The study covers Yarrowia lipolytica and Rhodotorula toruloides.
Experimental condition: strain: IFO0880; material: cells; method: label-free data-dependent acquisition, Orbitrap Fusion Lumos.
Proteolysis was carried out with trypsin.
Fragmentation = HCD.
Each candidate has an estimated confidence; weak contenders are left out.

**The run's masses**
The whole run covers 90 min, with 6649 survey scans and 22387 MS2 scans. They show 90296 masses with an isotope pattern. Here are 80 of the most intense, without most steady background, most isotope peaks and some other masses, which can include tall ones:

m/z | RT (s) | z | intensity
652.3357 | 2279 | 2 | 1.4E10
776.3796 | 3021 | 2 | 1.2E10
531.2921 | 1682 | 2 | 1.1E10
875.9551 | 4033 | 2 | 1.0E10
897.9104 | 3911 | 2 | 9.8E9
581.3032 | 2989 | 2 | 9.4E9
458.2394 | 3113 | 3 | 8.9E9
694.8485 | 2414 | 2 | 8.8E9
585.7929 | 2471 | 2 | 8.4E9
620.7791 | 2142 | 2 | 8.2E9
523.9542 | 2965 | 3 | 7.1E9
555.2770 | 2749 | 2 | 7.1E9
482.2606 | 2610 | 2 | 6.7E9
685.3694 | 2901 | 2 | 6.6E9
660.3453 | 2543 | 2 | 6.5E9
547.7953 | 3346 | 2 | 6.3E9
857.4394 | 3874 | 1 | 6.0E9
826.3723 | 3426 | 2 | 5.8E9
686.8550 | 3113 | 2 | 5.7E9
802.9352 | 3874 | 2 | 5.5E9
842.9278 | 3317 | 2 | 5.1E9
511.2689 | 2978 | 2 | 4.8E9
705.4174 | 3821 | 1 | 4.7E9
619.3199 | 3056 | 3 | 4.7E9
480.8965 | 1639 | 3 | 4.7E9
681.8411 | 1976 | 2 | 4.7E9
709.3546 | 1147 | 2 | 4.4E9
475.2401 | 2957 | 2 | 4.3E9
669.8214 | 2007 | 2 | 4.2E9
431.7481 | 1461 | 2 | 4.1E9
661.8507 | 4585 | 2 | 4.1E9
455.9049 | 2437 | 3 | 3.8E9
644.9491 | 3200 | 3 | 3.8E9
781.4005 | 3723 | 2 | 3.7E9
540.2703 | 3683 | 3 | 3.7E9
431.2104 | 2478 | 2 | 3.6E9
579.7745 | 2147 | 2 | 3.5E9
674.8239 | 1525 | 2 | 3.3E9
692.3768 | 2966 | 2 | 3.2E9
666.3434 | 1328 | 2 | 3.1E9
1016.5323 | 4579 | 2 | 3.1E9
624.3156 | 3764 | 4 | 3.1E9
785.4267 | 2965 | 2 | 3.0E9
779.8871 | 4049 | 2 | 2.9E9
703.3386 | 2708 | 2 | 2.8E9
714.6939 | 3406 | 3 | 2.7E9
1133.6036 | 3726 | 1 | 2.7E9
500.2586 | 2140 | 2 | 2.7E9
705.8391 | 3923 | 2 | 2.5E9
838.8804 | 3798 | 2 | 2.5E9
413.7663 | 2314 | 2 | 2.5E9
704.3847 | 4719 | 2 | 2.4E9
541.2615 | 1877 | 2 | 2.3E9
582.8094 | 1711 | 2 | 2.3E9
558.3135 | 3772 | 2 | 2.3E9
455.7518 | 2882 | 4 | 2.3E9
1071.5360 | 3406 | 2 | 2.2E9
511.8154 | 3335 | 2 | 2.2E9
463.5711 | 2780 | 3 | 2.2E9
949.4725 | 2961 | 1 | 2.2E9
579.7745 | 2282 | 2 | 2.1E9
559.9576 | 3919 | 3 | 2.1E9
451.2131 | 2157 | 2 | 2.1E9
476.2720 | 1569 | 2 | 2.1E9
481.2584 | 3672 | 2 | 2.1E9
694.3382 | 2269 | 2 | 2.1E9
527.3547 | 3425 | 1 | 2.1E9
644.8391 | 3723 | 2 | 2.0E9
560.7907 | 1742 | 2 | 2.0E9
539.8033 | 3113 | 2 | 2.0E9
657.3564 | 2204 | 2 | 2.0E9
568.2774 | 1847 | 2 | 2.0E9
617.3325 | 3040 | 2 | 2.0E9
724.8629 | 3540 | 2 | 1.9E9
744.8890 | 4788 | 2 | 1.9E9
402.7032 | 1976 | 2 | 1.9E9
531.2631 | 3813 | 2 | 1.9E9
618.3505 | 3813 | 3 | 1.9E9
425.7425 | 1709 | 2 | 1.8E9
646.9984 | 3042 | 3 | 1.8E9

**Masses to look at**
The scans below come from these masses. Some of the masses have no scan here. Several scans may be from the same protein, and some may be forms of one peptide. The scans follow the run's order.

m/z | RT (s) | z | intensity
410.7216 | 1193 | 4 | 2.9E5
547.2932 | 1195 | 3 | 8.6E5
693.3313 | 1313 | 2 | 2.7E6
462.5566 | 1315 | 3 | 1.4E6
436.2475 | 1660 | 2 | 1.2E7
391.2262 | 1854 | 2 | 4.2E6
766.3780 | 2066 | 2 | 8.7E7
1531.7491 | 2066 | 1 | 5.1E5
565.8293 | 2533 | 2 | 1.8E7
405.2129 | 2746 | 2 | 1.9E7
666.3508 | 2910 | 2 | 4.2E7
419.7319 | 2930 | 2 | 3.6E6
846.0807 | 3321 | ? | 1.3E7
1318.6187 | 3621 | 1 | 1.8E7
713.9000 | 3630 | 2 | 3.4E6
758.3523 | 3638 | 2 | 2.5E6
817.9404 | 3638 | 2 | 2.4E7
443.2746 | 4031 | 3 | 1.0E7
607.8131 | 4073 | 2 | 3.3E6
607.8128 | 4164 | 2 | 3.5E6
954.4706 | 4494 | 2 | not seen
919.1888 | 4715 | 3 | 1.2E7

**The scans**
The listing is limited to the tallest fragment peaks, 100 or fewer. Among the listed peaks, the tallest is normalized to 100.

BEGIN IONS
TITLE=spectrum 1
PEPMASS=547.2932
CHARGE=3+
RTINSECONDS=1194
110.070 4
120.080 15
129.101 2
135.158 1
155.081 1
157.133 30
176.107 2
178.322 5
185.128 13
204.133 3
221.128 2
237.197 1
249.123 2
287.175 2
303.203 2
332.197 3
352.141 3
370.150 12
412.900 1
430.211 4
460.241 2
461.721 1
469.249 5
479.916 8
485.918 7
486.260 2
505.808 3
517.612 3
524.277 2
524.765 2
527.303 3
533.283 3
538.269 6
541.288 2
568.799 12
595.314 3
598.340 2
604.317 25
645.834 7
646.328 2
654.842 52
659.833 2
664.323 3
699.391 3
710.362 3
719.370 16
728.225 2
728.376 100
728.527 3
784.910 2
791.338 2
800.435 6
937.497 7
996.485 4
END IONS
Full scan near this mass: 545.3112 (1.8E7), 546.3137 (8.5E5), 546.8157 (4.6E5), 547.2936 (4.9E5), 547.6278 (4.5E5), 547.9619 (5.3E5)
Best candidate: ALFTAAQHTTASHRK (confidence 99%)
Peak identities: Imm-H 110.070; Imm-F 120.080; y1-H2O 129.101; a2 157.133; b2 185.128; internal FT-CO 221.128; internal FT 249.123; b3 332.197; y8-H2O++ 460.241; y8++ 469.249; y13+++ 485.918; y9-H2O++ 524.277; y9-NH3++ 524.765; y4 527.303; y9++ 533.283; precursor-H2O+++ 541.288; y10++ 568.799; y11-H2O++ 595.314; y5 598.340; y11++ 604.317; y12-H2O++ 645.834; y12-NH3++ 646.328; y12++ 654.842; y6 699.391; y13-H2O++ 719.370; y13++ 728.376; y14++ 784.910; y7 800.435; y8 937.497

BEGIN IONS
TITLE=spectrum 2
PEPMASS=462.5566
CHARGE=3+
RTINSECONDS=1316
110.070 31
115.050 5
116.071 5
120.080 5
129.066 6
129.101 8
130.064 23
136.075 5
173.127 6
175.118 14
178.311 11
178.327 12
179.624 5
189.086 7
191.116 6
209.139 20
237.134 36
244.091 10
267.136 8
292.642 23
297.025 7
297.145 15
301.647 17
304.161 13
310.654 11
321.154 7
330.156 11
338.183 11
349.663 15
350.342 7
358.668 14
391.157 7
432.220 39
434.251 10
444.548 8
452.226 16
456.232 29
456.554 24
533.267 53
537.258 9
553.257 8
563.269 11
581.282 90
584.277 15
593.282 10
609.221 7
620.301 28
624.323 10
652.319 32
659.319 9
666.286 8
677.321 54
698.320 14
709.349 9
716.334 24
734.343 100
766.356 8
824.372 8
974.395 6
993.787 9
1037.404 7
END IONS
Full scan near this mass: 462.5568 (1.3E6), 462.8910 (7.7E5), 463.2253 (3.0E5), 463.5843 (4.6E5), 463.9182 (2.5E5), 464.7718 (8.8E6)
Best candidate: HVTWGAGGSTQER (confidence 99%)
Peak identities: Imm-H 110.070; internal GG 115.050; internal GA 129.066; y1 175.118; internal ST 189.086; a2 209.139; b2 237.134; y4++ 267.136; y5-H2O++ 301.647; y2 304.161; y5++ 310.654; y6-H2O++ 330.156; b3 338.183; y7-H2O++ 358.668; y3 432.220; precursor-H2O+++ 456.554; y4 533.267; b5-H2O 563.269; b5 581.282; y5 620.301; a6 624.323; b6 652.319; y6 677.321; y7-H2O 716.334; y7 734.343; b8 766.356

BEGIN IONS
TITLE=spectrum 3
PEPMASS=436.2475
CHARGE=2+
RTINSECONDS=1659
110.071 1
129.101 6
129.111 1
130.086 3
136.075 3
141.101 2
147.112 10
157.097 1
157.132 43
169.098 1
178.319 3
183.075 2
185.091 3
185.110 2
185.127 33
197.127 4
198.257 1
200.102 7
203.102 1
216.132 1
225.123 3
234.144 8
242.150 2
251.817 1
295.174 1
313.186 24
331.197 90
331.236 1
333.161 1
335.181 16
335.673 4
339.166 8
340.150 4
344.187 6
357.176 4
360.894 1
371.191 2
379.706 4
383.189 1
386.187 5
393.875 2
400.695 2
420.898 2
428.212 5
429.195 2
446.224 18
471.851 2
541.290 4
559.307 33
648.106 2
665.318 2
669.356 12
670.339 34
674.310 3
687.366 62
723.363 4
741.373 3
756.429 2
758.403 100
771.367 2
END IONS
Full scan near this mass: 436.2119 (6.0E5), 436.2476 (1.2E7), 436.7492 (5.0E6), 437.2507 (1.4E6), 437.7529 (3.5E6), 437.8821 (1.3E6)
Best candidate: IAQLDPSK (confidence 99%)
Peak identities: y1-H2O 129.101; y1-NH3 130.086; y1 147.112; internal PS-CO 157.097; a2 157.132; internal PS 185.091; b2 185.127; internal AQ 200.102; y2-H2O 216.132; y2 234.144; internal QL 242.150; b3-H2O 295.174; b3 313.186; y3 331.197; y6-H2O++ 335.181; y6-NH3++ 335.673; y6++ 344.187; internal QLD 357.176; y7-NH3++ 371.191; y7++ 379.706; y4-H2O 428.212; y4-NH3 429.195; y4 446.224; y5 559.307; y6-H2O 669.356; y6-NH3 670.339; y6 687.366; y7-NH3 741.373; y7 758.403

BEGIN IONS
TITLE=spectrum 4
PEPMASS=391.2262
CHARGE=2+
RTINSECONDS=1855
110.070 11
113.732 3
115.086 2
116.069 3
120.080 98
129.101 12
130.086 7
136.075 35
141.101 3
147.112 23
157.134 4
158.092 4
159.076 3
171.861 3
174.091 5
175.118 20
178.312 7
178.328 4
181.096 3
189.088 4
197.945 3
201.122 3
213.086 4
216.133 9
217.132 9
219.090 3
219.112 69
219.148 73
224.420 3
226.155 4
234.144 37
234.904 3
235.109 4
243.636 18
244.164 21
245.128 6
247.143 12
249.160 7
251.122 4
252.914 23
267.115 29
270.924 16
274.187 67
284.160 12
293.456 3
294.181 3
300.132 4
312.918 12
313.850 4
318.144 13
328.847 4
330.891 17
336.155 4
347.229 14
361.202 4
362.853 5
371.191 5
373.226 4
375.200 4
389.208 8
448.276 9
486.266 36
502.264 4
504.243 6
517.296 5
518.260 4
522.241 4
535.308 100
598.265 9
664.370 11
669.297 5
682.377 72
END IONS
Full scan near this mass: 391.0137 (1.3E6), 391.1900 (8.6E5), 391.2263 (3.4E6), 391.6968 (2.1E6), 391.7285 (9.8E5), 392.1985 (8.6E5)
Best candidate: VFSTLSK (confidence 98%)
Peak identities: Imm-F 120.080; y1-H2O 129.101; y1-NH3 130.086; y1 147.112; internal ST 189.088; internal LS 201.122; y2-H2O 216.133; a2 219.148; y2 234.144; internal FS 235.109; b2 247.143; internal FST-H2O 318.144; internal FST 336.155; y3 347.229; y4 448.276; y5-H2O 517.296; y5 535.308; y6-H2O 664.370; y6 682.377

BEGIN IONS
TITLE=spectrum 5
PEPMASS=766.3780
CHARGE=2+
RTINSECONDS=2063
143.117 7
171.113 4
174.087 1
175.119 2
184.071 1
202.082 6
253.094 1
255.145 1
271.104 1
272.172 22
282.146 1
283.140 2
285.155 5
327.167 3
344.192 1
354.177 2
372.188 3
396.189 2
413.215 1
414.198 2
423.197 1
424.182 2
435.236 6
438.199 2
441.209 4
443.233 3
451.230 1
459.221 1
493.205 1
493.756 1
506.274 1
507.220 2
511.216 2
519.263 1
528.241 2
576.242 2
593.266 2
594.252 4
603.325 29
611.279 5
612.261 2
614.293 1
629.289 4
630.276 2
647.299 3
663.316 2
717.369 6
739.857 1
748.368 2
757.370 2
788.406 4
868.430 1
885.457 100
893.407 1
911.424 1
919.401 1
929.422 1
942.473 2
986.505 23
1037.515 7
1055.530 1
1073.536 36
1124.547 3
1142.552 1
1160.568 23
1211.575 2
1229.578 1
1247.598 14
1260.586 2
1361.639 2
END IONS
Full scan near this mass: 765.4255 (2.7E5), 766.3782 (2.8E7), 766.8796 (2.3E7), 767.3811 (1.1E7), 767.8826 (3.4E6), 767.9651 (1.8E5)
Best candidate: GLNSSSTPANPAYPR (confidence 99%)
Peak identities: a2 143.117; b2 171.113; internal NS-CO 174.087; y1 175.119; internal NS-H2O 184.071; internal NS 202.082; y2-NH3 255.145; y2 272.172; internal PAN 283.140; b3 285.155; a4 344.192; b4-H2O 354.177; b4 372.188; y3 435.236; b5-H2O 441.209; y8++ 443.233; internal PANPA 451.230; b5 459.221; y9++ 493.756; y4 506.274; b6-H2O 528.241; y5 603.325; internal PANPAY 614.293; b7-H2O 629.289; b7-NH3 630.276; b7 647.299; y6 717.369; precursor-H2O++ 757.370; y7 788.406; y8-NH3 868.430; y8 885.457; b10-H2O 911.424; y9 986.505; y10-H2O 1055.530; y10 1073.536; y11-H2O 1142.552; y11 1160.568; y12 1247.598; b13 1260.586; y13 1361.639

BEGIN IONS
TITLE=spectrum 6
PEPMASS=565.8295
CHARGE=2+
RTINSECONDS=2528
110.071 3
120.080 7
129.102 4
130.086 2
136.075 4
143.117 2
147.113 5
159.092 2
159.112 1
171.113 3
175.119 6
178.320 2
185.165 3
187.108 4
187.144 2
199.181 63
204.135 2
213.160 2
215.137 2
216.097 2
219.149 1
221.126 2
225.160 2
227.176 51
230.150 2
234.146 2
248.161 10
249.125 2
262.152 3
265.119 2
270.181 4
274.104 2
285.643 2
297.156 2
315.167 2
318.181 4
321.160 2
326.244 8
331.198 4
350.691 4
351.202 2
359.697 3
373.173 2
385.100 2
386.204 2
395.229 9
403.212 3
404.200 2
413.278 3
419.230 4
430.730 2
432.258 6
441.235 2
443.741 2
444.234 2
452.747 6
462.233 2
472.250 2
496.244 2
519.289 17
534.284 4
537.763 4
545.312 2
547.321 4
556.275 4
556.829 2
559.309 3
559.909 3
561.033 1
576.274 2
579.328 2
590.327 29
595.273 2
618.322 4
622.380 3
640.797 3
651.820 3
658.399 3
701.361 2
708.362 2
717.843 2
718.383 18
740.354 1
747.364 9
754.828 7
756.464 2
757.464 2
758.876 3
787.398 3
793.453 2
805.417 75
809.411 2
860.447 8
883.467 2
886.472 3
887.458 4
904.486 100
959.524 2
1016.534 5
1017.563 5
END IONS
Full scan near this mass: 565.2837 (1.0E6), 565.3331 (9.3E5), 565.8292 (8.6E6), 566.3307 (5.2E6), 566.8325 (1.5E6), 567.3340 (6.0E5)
Best candidate: LIVSQASGLSR (confidence 99%)
Peak identities: internal GL-CO 143.117; internal VS-CO 159.112; internal GL 171.113; y1 175.119; internal IV-CO 185.165; internal VS 187.108; a2 199.181; internal IV 213.160; internal SQ 216.097; b2 227.176; y2 262.152; internal VSQ-H2O 297.156; internal VSQ 315.167; b3 326.244; y7-H2O++ 350.691; y7++ 359.697; internal VSQA 386.204; y8++ 403.212; b4 413.278; y4 432.258; y9-H2O++ 443.741; y9-NH3++ 444.234; y9++ 452.747; y5 519.289; precursor-H2O++ 556.829; y6 590.327; y7-NH3 701.361; y7 718.383; y8 805.417; y9-H2O 886.472; y9-NH3 887.458; y9 904.486; y10 1017.563

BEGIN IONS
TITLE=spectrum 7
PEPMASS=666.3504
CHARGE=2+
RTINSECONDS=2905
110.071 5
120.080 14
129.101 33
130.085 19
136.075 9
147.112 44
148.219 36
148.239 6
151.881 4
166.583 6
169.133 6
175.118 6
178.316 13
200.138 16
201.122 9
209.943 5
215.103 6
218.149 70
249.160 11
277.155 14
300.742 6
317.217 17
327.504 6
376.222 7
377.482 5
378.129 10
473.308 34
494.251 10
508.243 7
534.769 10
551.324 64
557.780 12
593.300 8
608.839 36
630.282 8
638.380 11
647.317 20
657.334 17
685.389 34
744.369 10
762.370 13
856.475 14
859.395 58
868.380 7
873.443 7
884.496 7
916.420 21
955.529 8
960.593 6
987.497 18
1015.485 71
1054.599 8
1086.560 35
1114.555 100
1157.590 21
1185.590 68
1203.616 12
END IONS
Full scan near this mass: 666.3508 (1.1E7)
Best candidate: DDFLRPDGVVAK (confidence 99%)
Peak identities: Imm-F 120.080; y1-H2O 129.101; y1-NH3 130.085; y1 147.112; y2-H2O 200.138; y2-NH3 201.122; y2 218.149; y3 317.217; b3 378.129; y5 473.308; b9++ 508.243; y10++ 551.324; b10++ 557.780; b11++ 593.300; y11++ 608.839; b5-NH3 630.282; b5 647.317; y7 685.389; b6 744.369; b7 859.395; b8 916.420; b9 1015.485; a10 1086.560; b10 1114.555; a11 1157.590; b11 1185.590

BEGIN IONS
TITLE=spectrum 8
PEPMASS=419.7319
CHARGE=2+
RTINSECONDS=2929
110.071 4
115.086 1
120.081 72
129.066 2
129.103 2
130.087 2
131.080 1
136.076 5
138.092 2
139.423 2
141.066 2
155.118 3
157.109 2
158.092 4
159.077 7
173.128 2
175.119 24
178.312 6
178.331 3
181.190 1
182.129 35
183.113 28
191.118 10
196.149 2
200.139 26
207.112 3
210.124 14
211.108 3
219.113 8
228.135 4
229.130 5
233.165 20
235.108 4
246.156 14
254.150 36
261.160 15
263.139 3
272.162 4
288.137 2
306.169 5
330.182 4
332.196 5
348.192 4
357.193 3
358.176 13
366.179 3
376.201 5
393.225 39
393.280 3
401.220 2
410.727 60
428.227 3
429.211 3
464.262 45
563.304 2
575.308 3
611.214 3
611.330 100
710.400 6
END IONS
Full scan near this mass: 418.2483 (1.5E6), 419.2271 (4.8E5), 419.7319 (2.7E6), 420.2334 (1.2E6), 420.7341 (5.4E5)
Best candidate: QVFAFAR (confidence 99%)
Peak identities: Imm-F 120.081; y1-H2O 157.109; y1-NH3 158.092; y1 175.119; internal FA-CO 191.118; a2 200.139; b2-H2O 210.124; b2-NH3 211.108; internal FA 219.113; b2 228.135; y2-NH3 229.130; y2 246.156; y5++ 306.169; b3-H2O 357.193; b3-NH3 358.176; internal FAF 366.179; y3-NH3 376.201; y3 393.225; precursor-H2O++ 410.727; b4-H2O 428.227; b4-NH3 429.211; y4 464.262; y5 611.330; y6 710.400

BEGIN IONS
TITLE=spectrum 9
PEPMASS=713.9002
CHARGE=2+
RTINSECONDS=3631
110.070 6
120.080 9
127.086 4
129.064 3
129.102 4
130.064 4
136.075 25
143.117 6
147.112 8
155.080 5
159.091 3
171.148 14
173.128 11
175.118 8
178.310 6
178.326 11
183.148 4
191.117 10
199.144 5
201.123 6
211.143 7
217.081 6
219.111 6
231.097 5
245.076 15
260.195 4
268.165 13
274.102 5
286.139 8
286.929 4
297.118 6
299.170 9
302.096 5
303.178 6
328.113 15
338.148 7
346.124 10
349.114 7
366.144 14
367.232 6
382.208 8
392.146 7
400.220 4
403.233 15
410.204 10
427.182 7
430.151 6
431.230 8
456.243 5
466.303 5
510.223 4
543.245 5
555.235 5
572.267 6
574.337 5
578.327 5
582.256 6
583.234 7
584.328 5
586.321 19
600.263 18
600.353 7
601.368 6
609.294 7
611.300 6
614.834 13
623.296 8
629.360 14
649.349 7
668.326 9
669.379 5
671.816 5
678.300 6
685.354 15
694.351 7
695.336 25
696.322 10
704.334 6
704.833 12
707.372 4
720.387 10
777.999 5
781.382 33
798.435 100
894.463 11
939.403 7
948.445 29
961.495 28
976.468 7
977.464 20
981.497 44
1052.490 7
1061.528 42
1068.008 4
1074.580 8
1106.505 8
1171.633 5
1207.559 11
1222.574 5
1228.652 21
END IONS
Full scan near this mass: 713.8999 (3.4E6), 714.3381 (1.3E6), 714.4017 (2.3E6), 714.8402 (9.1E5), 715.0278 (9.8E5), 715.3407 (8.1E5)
Best candidate: VVGPLYPTPQDLK (confidence 99%)
Peak identities: y1-H2O 129.102; Imm-Y 136.075; y1 147.112; a2 171.148; b2 199.144; y2 260.195; internal GPL 268.165; internal VGPL 367.232; internal GPLY 431.230; b5 466.303; y10++ 586.321; a6 601.368; y11++ 614.834; b6 629.360; y7 798.435; y8 961.495; y9 1074.580; y10 1171.633; y11 1228.652

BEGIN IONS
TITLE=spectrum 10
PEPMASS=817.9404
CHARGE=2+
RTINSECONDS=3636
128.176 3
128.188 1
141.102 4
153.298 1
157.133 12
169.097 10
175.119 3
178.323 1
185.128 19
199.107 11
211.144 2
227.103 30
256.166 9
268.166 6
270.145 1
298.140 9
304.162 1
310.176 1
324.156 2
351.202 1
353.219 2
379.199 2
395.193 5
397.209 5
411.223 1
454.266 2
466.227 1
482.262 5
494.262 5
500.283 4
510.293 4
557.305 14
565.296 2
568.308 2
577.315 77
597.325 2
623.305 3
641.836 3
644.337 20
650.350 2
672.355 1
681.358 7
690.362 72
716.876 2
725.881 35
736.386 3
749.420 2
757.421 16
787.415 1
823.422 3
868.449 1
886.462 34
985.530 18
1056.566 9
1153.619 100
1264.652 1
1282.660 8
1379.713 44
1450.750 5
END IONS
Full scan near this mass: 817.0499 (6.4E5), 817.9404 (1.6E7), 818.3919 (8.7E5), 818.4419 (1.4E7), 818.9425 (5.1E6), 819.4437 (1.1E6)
Best candidate: ALAPEPAVELSGPVER (confidence 99%)
Peak identities: internal AP-CO 141.102; a2 157.133; internal AP 169.097; y1 175.119; b2 185.128; internal PE-CO 199.107; internal PE 227.103; b3 256.166; internal PAV 268.166; internal APE 298.140; y2 304.162; internal PEP 324.156; b4 353.219; internal APEP 395.193; internal EPAV 397.209; internal LAPE 411.223; a5 454.266; b5 482.262; internal PEPAV 494.262; y4 500.283; internal PAVEL 510.293; y5 557.305; y11-H2O++ 568.308; y11++ 577.315; internal PAVELS 597.325; internal PEPAVE 623.305; y12++ 641.836; y6 644.337; b7 650.350; y13-H2O++ 681.358; y13++ 690.362; y14-H2O++ 716.876; y14++ 725.881; b8 749.420; y7 757.421; y8-H2O 868.449; y8 886.462; y9 985.530; y10 1056.566; y11 1153.619; y12-H2O 1264.652; y12 1282.660; y13 1379.713; y14 1450.750

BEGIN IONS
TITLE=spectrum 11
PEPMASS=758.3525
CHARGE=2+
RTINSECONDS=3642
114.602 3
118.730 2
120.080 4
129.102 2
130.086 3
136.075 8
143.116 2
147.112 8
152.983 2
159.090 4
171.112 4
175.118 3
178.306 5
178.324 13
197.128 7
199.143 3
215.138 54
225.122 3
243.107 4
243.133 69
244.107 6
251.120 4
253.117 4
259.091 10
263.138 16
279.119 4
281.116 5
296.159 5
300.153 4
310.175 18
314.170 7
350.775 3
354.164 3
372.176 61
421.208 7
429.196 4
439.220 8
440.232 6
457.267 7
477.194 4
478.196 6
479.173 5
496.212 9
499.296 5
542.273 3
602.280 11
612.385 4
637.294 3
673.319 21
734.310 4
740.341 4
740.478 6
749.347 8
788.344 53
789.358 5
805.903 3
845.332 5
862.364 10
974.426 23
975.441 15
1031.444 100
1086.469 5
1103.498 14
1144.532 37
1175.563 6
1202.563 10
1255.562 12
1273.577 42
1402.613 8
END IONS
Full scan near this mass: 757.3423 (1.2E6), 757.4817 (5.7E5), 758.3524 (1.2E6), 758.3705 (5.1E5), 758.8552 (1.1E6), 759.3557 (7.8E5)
Best candidate: IEEIGWDAYEYK (confidence 99%)
Peak identities: y1-H2O 129.102; y1-NH3 130.086; Imm-Y 136.075; internal IG-CO 143.116; y1 147.112; Imm-W 159.090; internal IG 171.112; a2 215.138; b2-H2O 225.122; b2 243.133; internal GW 244.107; internal EE 259.091; internal EIG 300.153; y2 310.175; b3-H2O 354.164; b3 372.176; y3-H2O 421.208; internal EEIG 429.196; y3 439.220; internal DAYE 479.173; b5 542.273; y4 602.280; y10++ 637.294; y5 673.319; precursor-H2O++ 749.347; y6 788.344; y7 974.426; y8 1031.444; y9 1144.532; y10-H2O 1255.562; y10 1273.577; y11 1402.613

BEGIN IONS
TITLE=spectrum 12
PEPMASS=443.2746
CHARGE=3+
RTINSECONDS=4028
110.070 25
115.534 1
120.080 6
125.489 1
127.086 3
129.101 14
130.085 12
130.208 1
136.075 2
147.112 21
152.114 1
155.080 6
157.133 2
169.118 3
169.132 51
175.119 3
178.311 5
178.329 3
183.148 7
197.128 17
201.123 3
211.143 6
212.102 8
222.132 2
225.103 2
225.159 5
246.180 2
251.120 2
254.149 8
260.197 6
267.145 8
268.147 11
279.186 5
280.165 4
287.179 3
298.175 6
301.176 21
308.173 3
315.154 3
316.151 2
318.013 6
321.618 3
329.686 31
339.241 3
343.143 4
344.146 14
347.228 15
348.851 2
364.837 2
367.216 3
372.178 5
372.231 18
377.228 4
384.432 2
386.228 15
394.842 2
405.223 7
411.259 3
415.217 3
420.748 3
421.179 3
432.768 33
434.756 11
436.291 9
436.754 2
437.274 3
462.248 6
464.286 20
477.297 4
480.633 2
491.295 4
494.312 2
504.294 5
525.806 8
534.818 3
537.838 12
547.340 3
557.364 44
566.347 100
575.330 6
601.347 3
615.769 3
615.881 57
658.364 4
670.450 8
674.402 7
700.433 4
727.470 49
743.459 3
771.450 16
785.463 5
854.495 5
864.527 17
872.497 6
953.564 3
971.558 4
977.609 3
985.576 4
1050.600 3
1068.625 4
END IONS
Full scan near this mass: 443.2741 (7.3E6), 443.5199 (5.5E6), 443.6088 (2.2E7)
Best candidate: PVGPLHGLPISLK (confidence 99%)
Peak identities: Imm-H 110.070; internal GP-CO 127.086; y1-H2O 129.101; y1-NH3 130.085; y1 147.112; internal GP 155.080; a2 169.132; internal PL-CO 183.148; b2 197.128; internal IS 201.123; internal PL 211.143; b3 254.149; y2 260.197; y5++ 279.186; internal PIS-H2O 280.165; internal PIS 298.175; b6++ 301.176; internal LHG 308.173; b7++ 329.686; y3 347.228; b8-H2O++ 377.228; b8++ 386.228; internal GPLH 405.223; internal LPIS 411.259; y8++ 432.768; b9++ 434.756; a5 436.291; precursor-H2O+++ 437.274; b5 464.286; b10++ 491.295; b11-H2O++ 525.806; b11++ 534.818; y10++ 537.838; y5 557.364; y11++ 566.347; b6 601.347; y12++ 615.881; b7 658.364; y6 670.450; y7 727.470; a8 743.459; b8 771.450; y8 864.527; y9 977.609; b11-H2O 1050.600; b11 1068.625

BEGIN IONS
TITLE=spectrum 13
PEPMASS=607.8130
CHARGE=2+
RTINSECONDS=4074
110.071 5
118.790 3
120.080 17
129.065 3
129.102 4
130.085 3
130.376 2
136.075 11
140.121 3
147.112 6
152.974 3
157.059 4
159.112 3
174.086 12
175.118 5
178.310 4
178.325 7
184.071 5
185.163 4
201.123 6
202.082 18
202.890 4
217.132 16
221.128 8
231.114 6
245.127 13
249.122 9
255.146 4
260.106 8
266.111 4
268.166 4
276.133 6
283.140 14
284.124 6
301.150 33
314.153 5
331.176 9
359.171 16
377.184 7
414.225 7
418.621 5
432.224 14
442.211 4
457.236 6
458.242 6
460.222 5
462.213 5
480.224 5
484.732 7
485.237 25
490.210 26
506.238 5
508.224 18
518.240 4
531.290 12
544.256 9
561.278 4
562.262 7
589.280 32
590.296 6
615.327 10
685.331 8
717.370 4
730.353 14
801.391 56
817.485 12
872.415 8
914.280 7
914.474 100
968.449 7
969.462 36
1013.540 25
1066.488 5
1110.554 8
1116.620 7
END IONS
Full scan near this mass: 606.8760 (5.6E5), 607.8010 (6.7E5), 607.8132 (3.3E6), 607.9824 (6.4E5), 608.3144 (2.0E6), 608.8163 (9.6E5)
Best candidate: NSVLADC(+125.05)LVR (confidence 99%)
Peak identities: a2 174.086; y1 175.118; b2-H2O 184.071; b2 202.082; b3-H2O 283.140; b3-NH3 284.124; b3 301.150; y4 615.327; y5 730.353; y6 801.391; y7 914.474; y8 1013.540

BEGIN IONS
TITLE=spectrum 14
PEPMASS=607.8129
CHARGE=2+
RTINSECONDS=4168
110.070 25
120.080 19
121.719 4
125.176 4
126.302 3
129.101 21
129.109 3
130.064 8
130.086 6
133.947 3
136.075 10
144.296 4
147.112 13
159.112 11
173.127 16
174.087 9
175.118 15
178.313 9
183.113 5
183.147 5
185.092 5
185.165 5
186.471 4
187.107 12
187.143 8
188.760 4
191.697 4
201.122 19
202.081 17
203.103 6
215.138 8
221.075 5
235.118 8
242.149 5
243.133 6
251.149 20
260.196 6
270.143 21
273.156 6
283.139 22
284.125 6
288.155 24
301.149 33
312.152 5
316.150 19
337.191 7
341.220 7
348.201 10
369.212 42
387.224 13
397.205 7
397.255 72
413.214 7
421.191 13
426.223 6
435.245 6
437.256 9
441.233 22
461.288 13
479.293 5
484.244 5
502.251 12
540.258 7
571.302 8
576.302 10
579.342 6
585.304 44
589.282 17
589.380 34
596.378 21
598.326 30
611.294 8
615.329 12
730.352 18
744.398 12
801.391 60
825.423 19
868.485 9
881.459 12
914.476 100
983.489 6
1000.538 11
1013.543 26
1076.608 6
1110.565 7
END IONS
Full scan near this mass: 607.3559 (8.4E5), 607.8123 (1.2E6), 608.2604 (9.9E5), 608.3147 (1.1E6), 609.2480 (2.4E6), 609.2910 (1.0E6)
The same precursor as scan 13, but 2 min later. Shared peaks include that scan's b2, b3, y1, y4, y5, y6, y7 and y8.
Best candidate: NSVLADC(+125.05)LVR (confidence 99%)
Peak identities: a2 174.087; y1 175.118; b2 202.081; a3 273.156; b3-H2O 283.139; b3-NH3 284.125; b3 301.149; b4-NH3 397.205; y4 615.329; y5 730.352; y6 801.391; y7 914.476; y8 1013.543

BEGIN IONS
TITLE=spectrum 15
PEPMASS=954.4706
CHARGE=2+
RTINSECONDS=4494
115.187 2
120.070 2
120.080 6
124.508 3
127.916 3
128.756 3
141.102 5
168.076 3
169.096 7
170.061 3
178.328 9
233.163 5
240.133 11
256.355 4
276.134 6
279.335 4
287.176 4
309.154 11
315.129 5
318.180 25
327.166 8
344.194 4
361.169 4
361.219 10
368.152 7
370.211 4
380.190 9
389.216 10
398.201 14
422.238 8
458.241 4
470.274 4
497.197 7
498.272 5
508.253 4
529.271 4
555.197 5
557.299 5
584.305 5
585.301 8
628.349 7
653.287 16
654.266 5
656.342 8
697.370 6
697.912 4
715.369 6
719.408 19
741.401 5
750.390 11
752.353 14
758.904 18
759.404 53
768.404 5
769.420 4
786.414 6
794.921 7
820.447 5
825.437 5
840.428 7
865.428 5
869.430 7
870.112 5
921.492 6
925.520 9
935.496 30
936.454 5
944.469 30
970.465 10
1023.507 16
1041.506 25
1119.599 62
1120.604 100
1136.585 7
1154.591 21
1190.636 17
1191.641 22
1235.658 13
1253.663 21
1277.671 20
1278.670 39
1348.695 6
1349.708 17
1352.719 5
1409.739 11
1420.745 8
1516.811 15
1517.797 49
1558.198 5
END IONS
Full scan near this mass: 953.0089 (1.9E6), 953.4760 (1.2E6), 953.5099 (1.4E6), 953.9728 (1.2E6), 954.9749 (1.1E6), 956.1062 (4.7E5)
Best candidate: unknown

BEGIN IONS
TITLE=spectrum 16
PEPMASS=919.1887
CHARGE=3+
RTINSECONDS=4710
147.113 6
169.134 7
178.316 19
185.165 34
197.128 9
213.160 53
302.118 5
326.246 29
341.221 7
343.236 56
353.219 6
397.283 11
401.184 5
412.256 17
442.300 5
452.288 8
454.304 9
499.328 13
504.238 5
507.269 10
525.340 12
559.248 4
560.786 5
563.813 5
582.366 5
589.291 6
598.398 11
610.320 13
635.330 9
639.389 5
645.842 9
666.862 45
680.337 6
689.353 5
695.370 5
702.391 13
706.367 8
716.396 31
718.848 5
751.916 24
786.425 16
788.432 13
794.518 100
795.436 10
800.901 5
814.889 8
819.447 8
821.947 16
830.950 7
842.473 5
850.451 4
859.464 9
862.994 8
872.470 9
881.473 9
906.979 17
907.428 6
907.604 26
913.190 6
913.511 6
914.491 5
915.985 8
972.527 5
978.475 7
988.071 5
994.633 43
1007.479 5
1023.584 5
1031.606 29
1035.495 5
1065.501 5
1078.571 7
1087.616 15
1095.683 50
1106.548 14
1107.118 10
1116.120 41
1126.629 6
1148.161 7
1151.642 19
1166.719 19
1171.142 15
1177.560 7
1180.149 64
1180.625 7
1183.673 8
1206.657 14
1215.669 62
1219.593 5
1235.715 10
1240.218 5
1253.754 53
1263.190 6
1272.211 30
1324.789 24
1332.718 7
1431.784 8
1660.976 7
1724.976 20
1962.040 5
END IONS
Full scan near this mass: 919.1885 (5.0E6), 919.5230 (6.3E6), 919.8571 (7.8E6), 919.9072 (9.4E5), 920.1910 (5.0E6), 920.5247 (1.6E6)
Best candidate: VIIAGAGGAAHLPGM(+15.99)VASATSLPVVGVPVK (confidence 99%)
Peak identities: y1 147.113; internal PV-CO 169.134; a2 185.165; internal PV 197.128; b2 213.160; internal PGM(+15.99) 302.118; b3 326.246; y3 343.236; internal PVVG 353.219; b4 397.283; y4 442.300; internal PVVGV 452.288; b5 454.304; y5 499.328; b6 525.340; b7 582.366; y6 598.398; b8 639.389; b15++ 666.862; b16++ 716.396; b17++ 751.916; b18-H2O++ 786.425; y8 794.518; b18++ 795.436; b19-H2O++ 821.947; b19++ 830.950; y18++ 862.994; b20-H2O++ 872.470; b20++ 881.473; y9 907.604; precursor-H2O+++ 913.190; precursor-NH3+++ 913.511; b21-H2O++ 915.985; b22-H2O++ 972.527; y20++ 988.071; y10 994.633; y21++ 1023.584; b12 1031.606; y23++ 1087.616; y11 1095.683; y24-H2O++ 1107.118; y24++ 1116.120; y25++ 1151.642; y12 1166.719; y26-H2O++ 1171.142; y26++ 1180.149; y27-CH4SO++ 1183.673; y27-H2O++ 1206.657; y27++ 1215.669; y28-CH4SO++ 1240.218; y13 1253.754; y28++ 1272.211; y14 1324.789; b15 1332.718; b16 1431.784; y18-CH4SO 1660.976; y18 1724.976; b22 1962.040

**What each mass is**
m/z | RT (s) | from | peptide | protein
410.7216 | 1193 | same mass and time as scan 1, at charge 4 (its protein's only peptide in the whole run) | ALFTAAQHTTASHRK | BY PROTMAP: gi|472581377|gb|EMS19116.1| condensin complex subunit 3 [Rhodosporidium toruloides NP11] gi|647395435|emb|CDR36846.1| RHTO0S02e07602g1_1 [Rhodosporidium toruloides] (A0A0K3CFN8) (rests on one peptide)
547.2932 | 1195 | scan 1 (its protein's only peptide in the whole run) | ALFTAAQHTTASHRK | BY PROTMAP: gi|472581377|gb|EMS19116.1| condensin complex subunit 3 [Rhodosporidium toruloides NP11] gi|647395435|emb|CDR36846.1| RHTO0S02e07602g1_1 [Rhodosporidium toruloides] (A0A0K3CFN8) (rests on one peptide)
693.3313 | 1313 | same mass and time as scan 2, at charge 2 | HVTWGAGGSTQER | BY PROTMAP: gi|647401616|emb|CDR47978.1| RHTO0S15e04522g1_1 [Rhodosporidium toruloides] (A0A0K3CLL9)
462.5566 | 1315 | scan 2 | HVTWGAGGSTQER | BY PROTMAP: gi|647401616|emb|CDR47978.1| RHTO0S15e04522g1_1 [Rhodosporidium toruloides] (A0A0K3CLL9)
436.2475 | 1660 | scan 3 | IAQLDPSK | BY PROTMAP: gi|647401616|emb|CDR47978.1| RHTO0S15e04522g1_1 [Rhodosporidium toruloides] (A0A0K3CLL9)
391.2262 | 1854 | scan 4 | VFSTLSK | Uncharacterized protein (A0A2T0A144)
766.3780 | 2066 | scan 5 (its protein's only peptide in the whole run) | GLNSSSTPANPAYPR | poly(A)-specific ribonuclease (A0A511KFN5) (rests on one peptide)
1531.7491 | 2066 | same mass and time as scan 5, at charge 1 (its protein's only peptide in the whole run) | GLNSSSTPANPAYPR | poly(A)-specific ribonuclease (A0A511KFN5) (rests on one peptide)
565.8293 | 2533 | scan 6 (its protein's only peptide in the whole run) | LIVSQASGLSR | BY PROTMAP: gi|647396024|emb|CDR38046.1| RHTO0S03e02322g1_1 [Rhodosporidium toruloides] (A0A0K3CIV1) (rests on one peptide)
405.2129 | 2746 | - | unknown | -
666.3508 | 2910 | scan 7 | DDFLRPDGVVAK | Phosphoribosylaminoimidazole carboxylase (A0A2T0AFF2)
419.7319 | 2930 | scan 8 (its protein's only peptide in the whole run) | QVFAFAR | BY PROTMAP: gi|472580659|gb|EMS18443.1| GABA permease [Rhodosporidium toruloides NP11] gi|647397146|emb|CDR39948.1| RHTO0S04e12420g1_1 [Rhodosporidium toruloides] (A0A0K3CIL5) (rests on one peptide)
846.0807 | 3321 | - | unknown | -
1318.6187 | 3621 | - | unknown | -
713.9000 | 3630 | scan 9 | VVGPLYPTPQDLK | Uncharacterized protein (A0A2T0A144)
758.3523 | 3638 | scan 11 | IEEIGWDAYEYK | Phosphoribosylaminoimidazole carboxylase (A0A2T0AFF2)
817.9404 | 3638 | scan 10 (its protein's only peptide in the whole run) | ALAPEPAVELSGPVER | FGENESH: predicted gene_7.182 protein (A0A0K3CL59) (rests on one peptide)
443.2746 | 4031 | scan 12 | PVGPLHGLPISLK | amidase (A0A0K3CF19)
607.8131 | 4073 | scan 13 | NSVLADC(+125.05)LVR | amidase (A0A0K3CF19)
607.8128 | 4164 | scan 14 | NSVLADC(+125.05)LVR | amidase (A0A0K3CF19)
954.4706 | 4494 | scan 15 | unknown | -
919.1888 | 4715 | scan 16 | VIIAGAGGAAHLPGM(+15.99)VASATSLPVVGVPVK | Phosphoribosylaminoimidazole carboxylase (A0A2T0AFF2)

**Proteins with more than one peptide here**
- Scans 2 and 3: 2 peptides of BY PROTMAP: gi|647401616|emb|CDR47978.1| RHTO0S15e04522g1_1 [Rhodosporidium toruloides] (FGENESH: predicted gene_7.352, A0A0K3CLL9). These scans cover residues 20-27 and 62-74 of its 633 residues.
- Scans 4 and 9: 2 peptides of Uncharacterized protein (AAT19DRAFT_9818, A0A2T0A144). These scans cover residues 889-895 and 937-949 of its 1303 residues.
- Scans 7, 11 and 16: 3 peptides of Phosphoribosylaminoimidazole carboxylase (AAT19DRAFT_12132, A0A2T0AFF2). These scans cover residues 396-407, 537-566 and 636-647 of its 648 residues.
- Scans 12, 13 and 14: 2 peptides of amidase (FGENESH: predicted gene_3.88, A0A0K3CF19). These scans cover residues 121-133 and 158-167 of its 554 residues.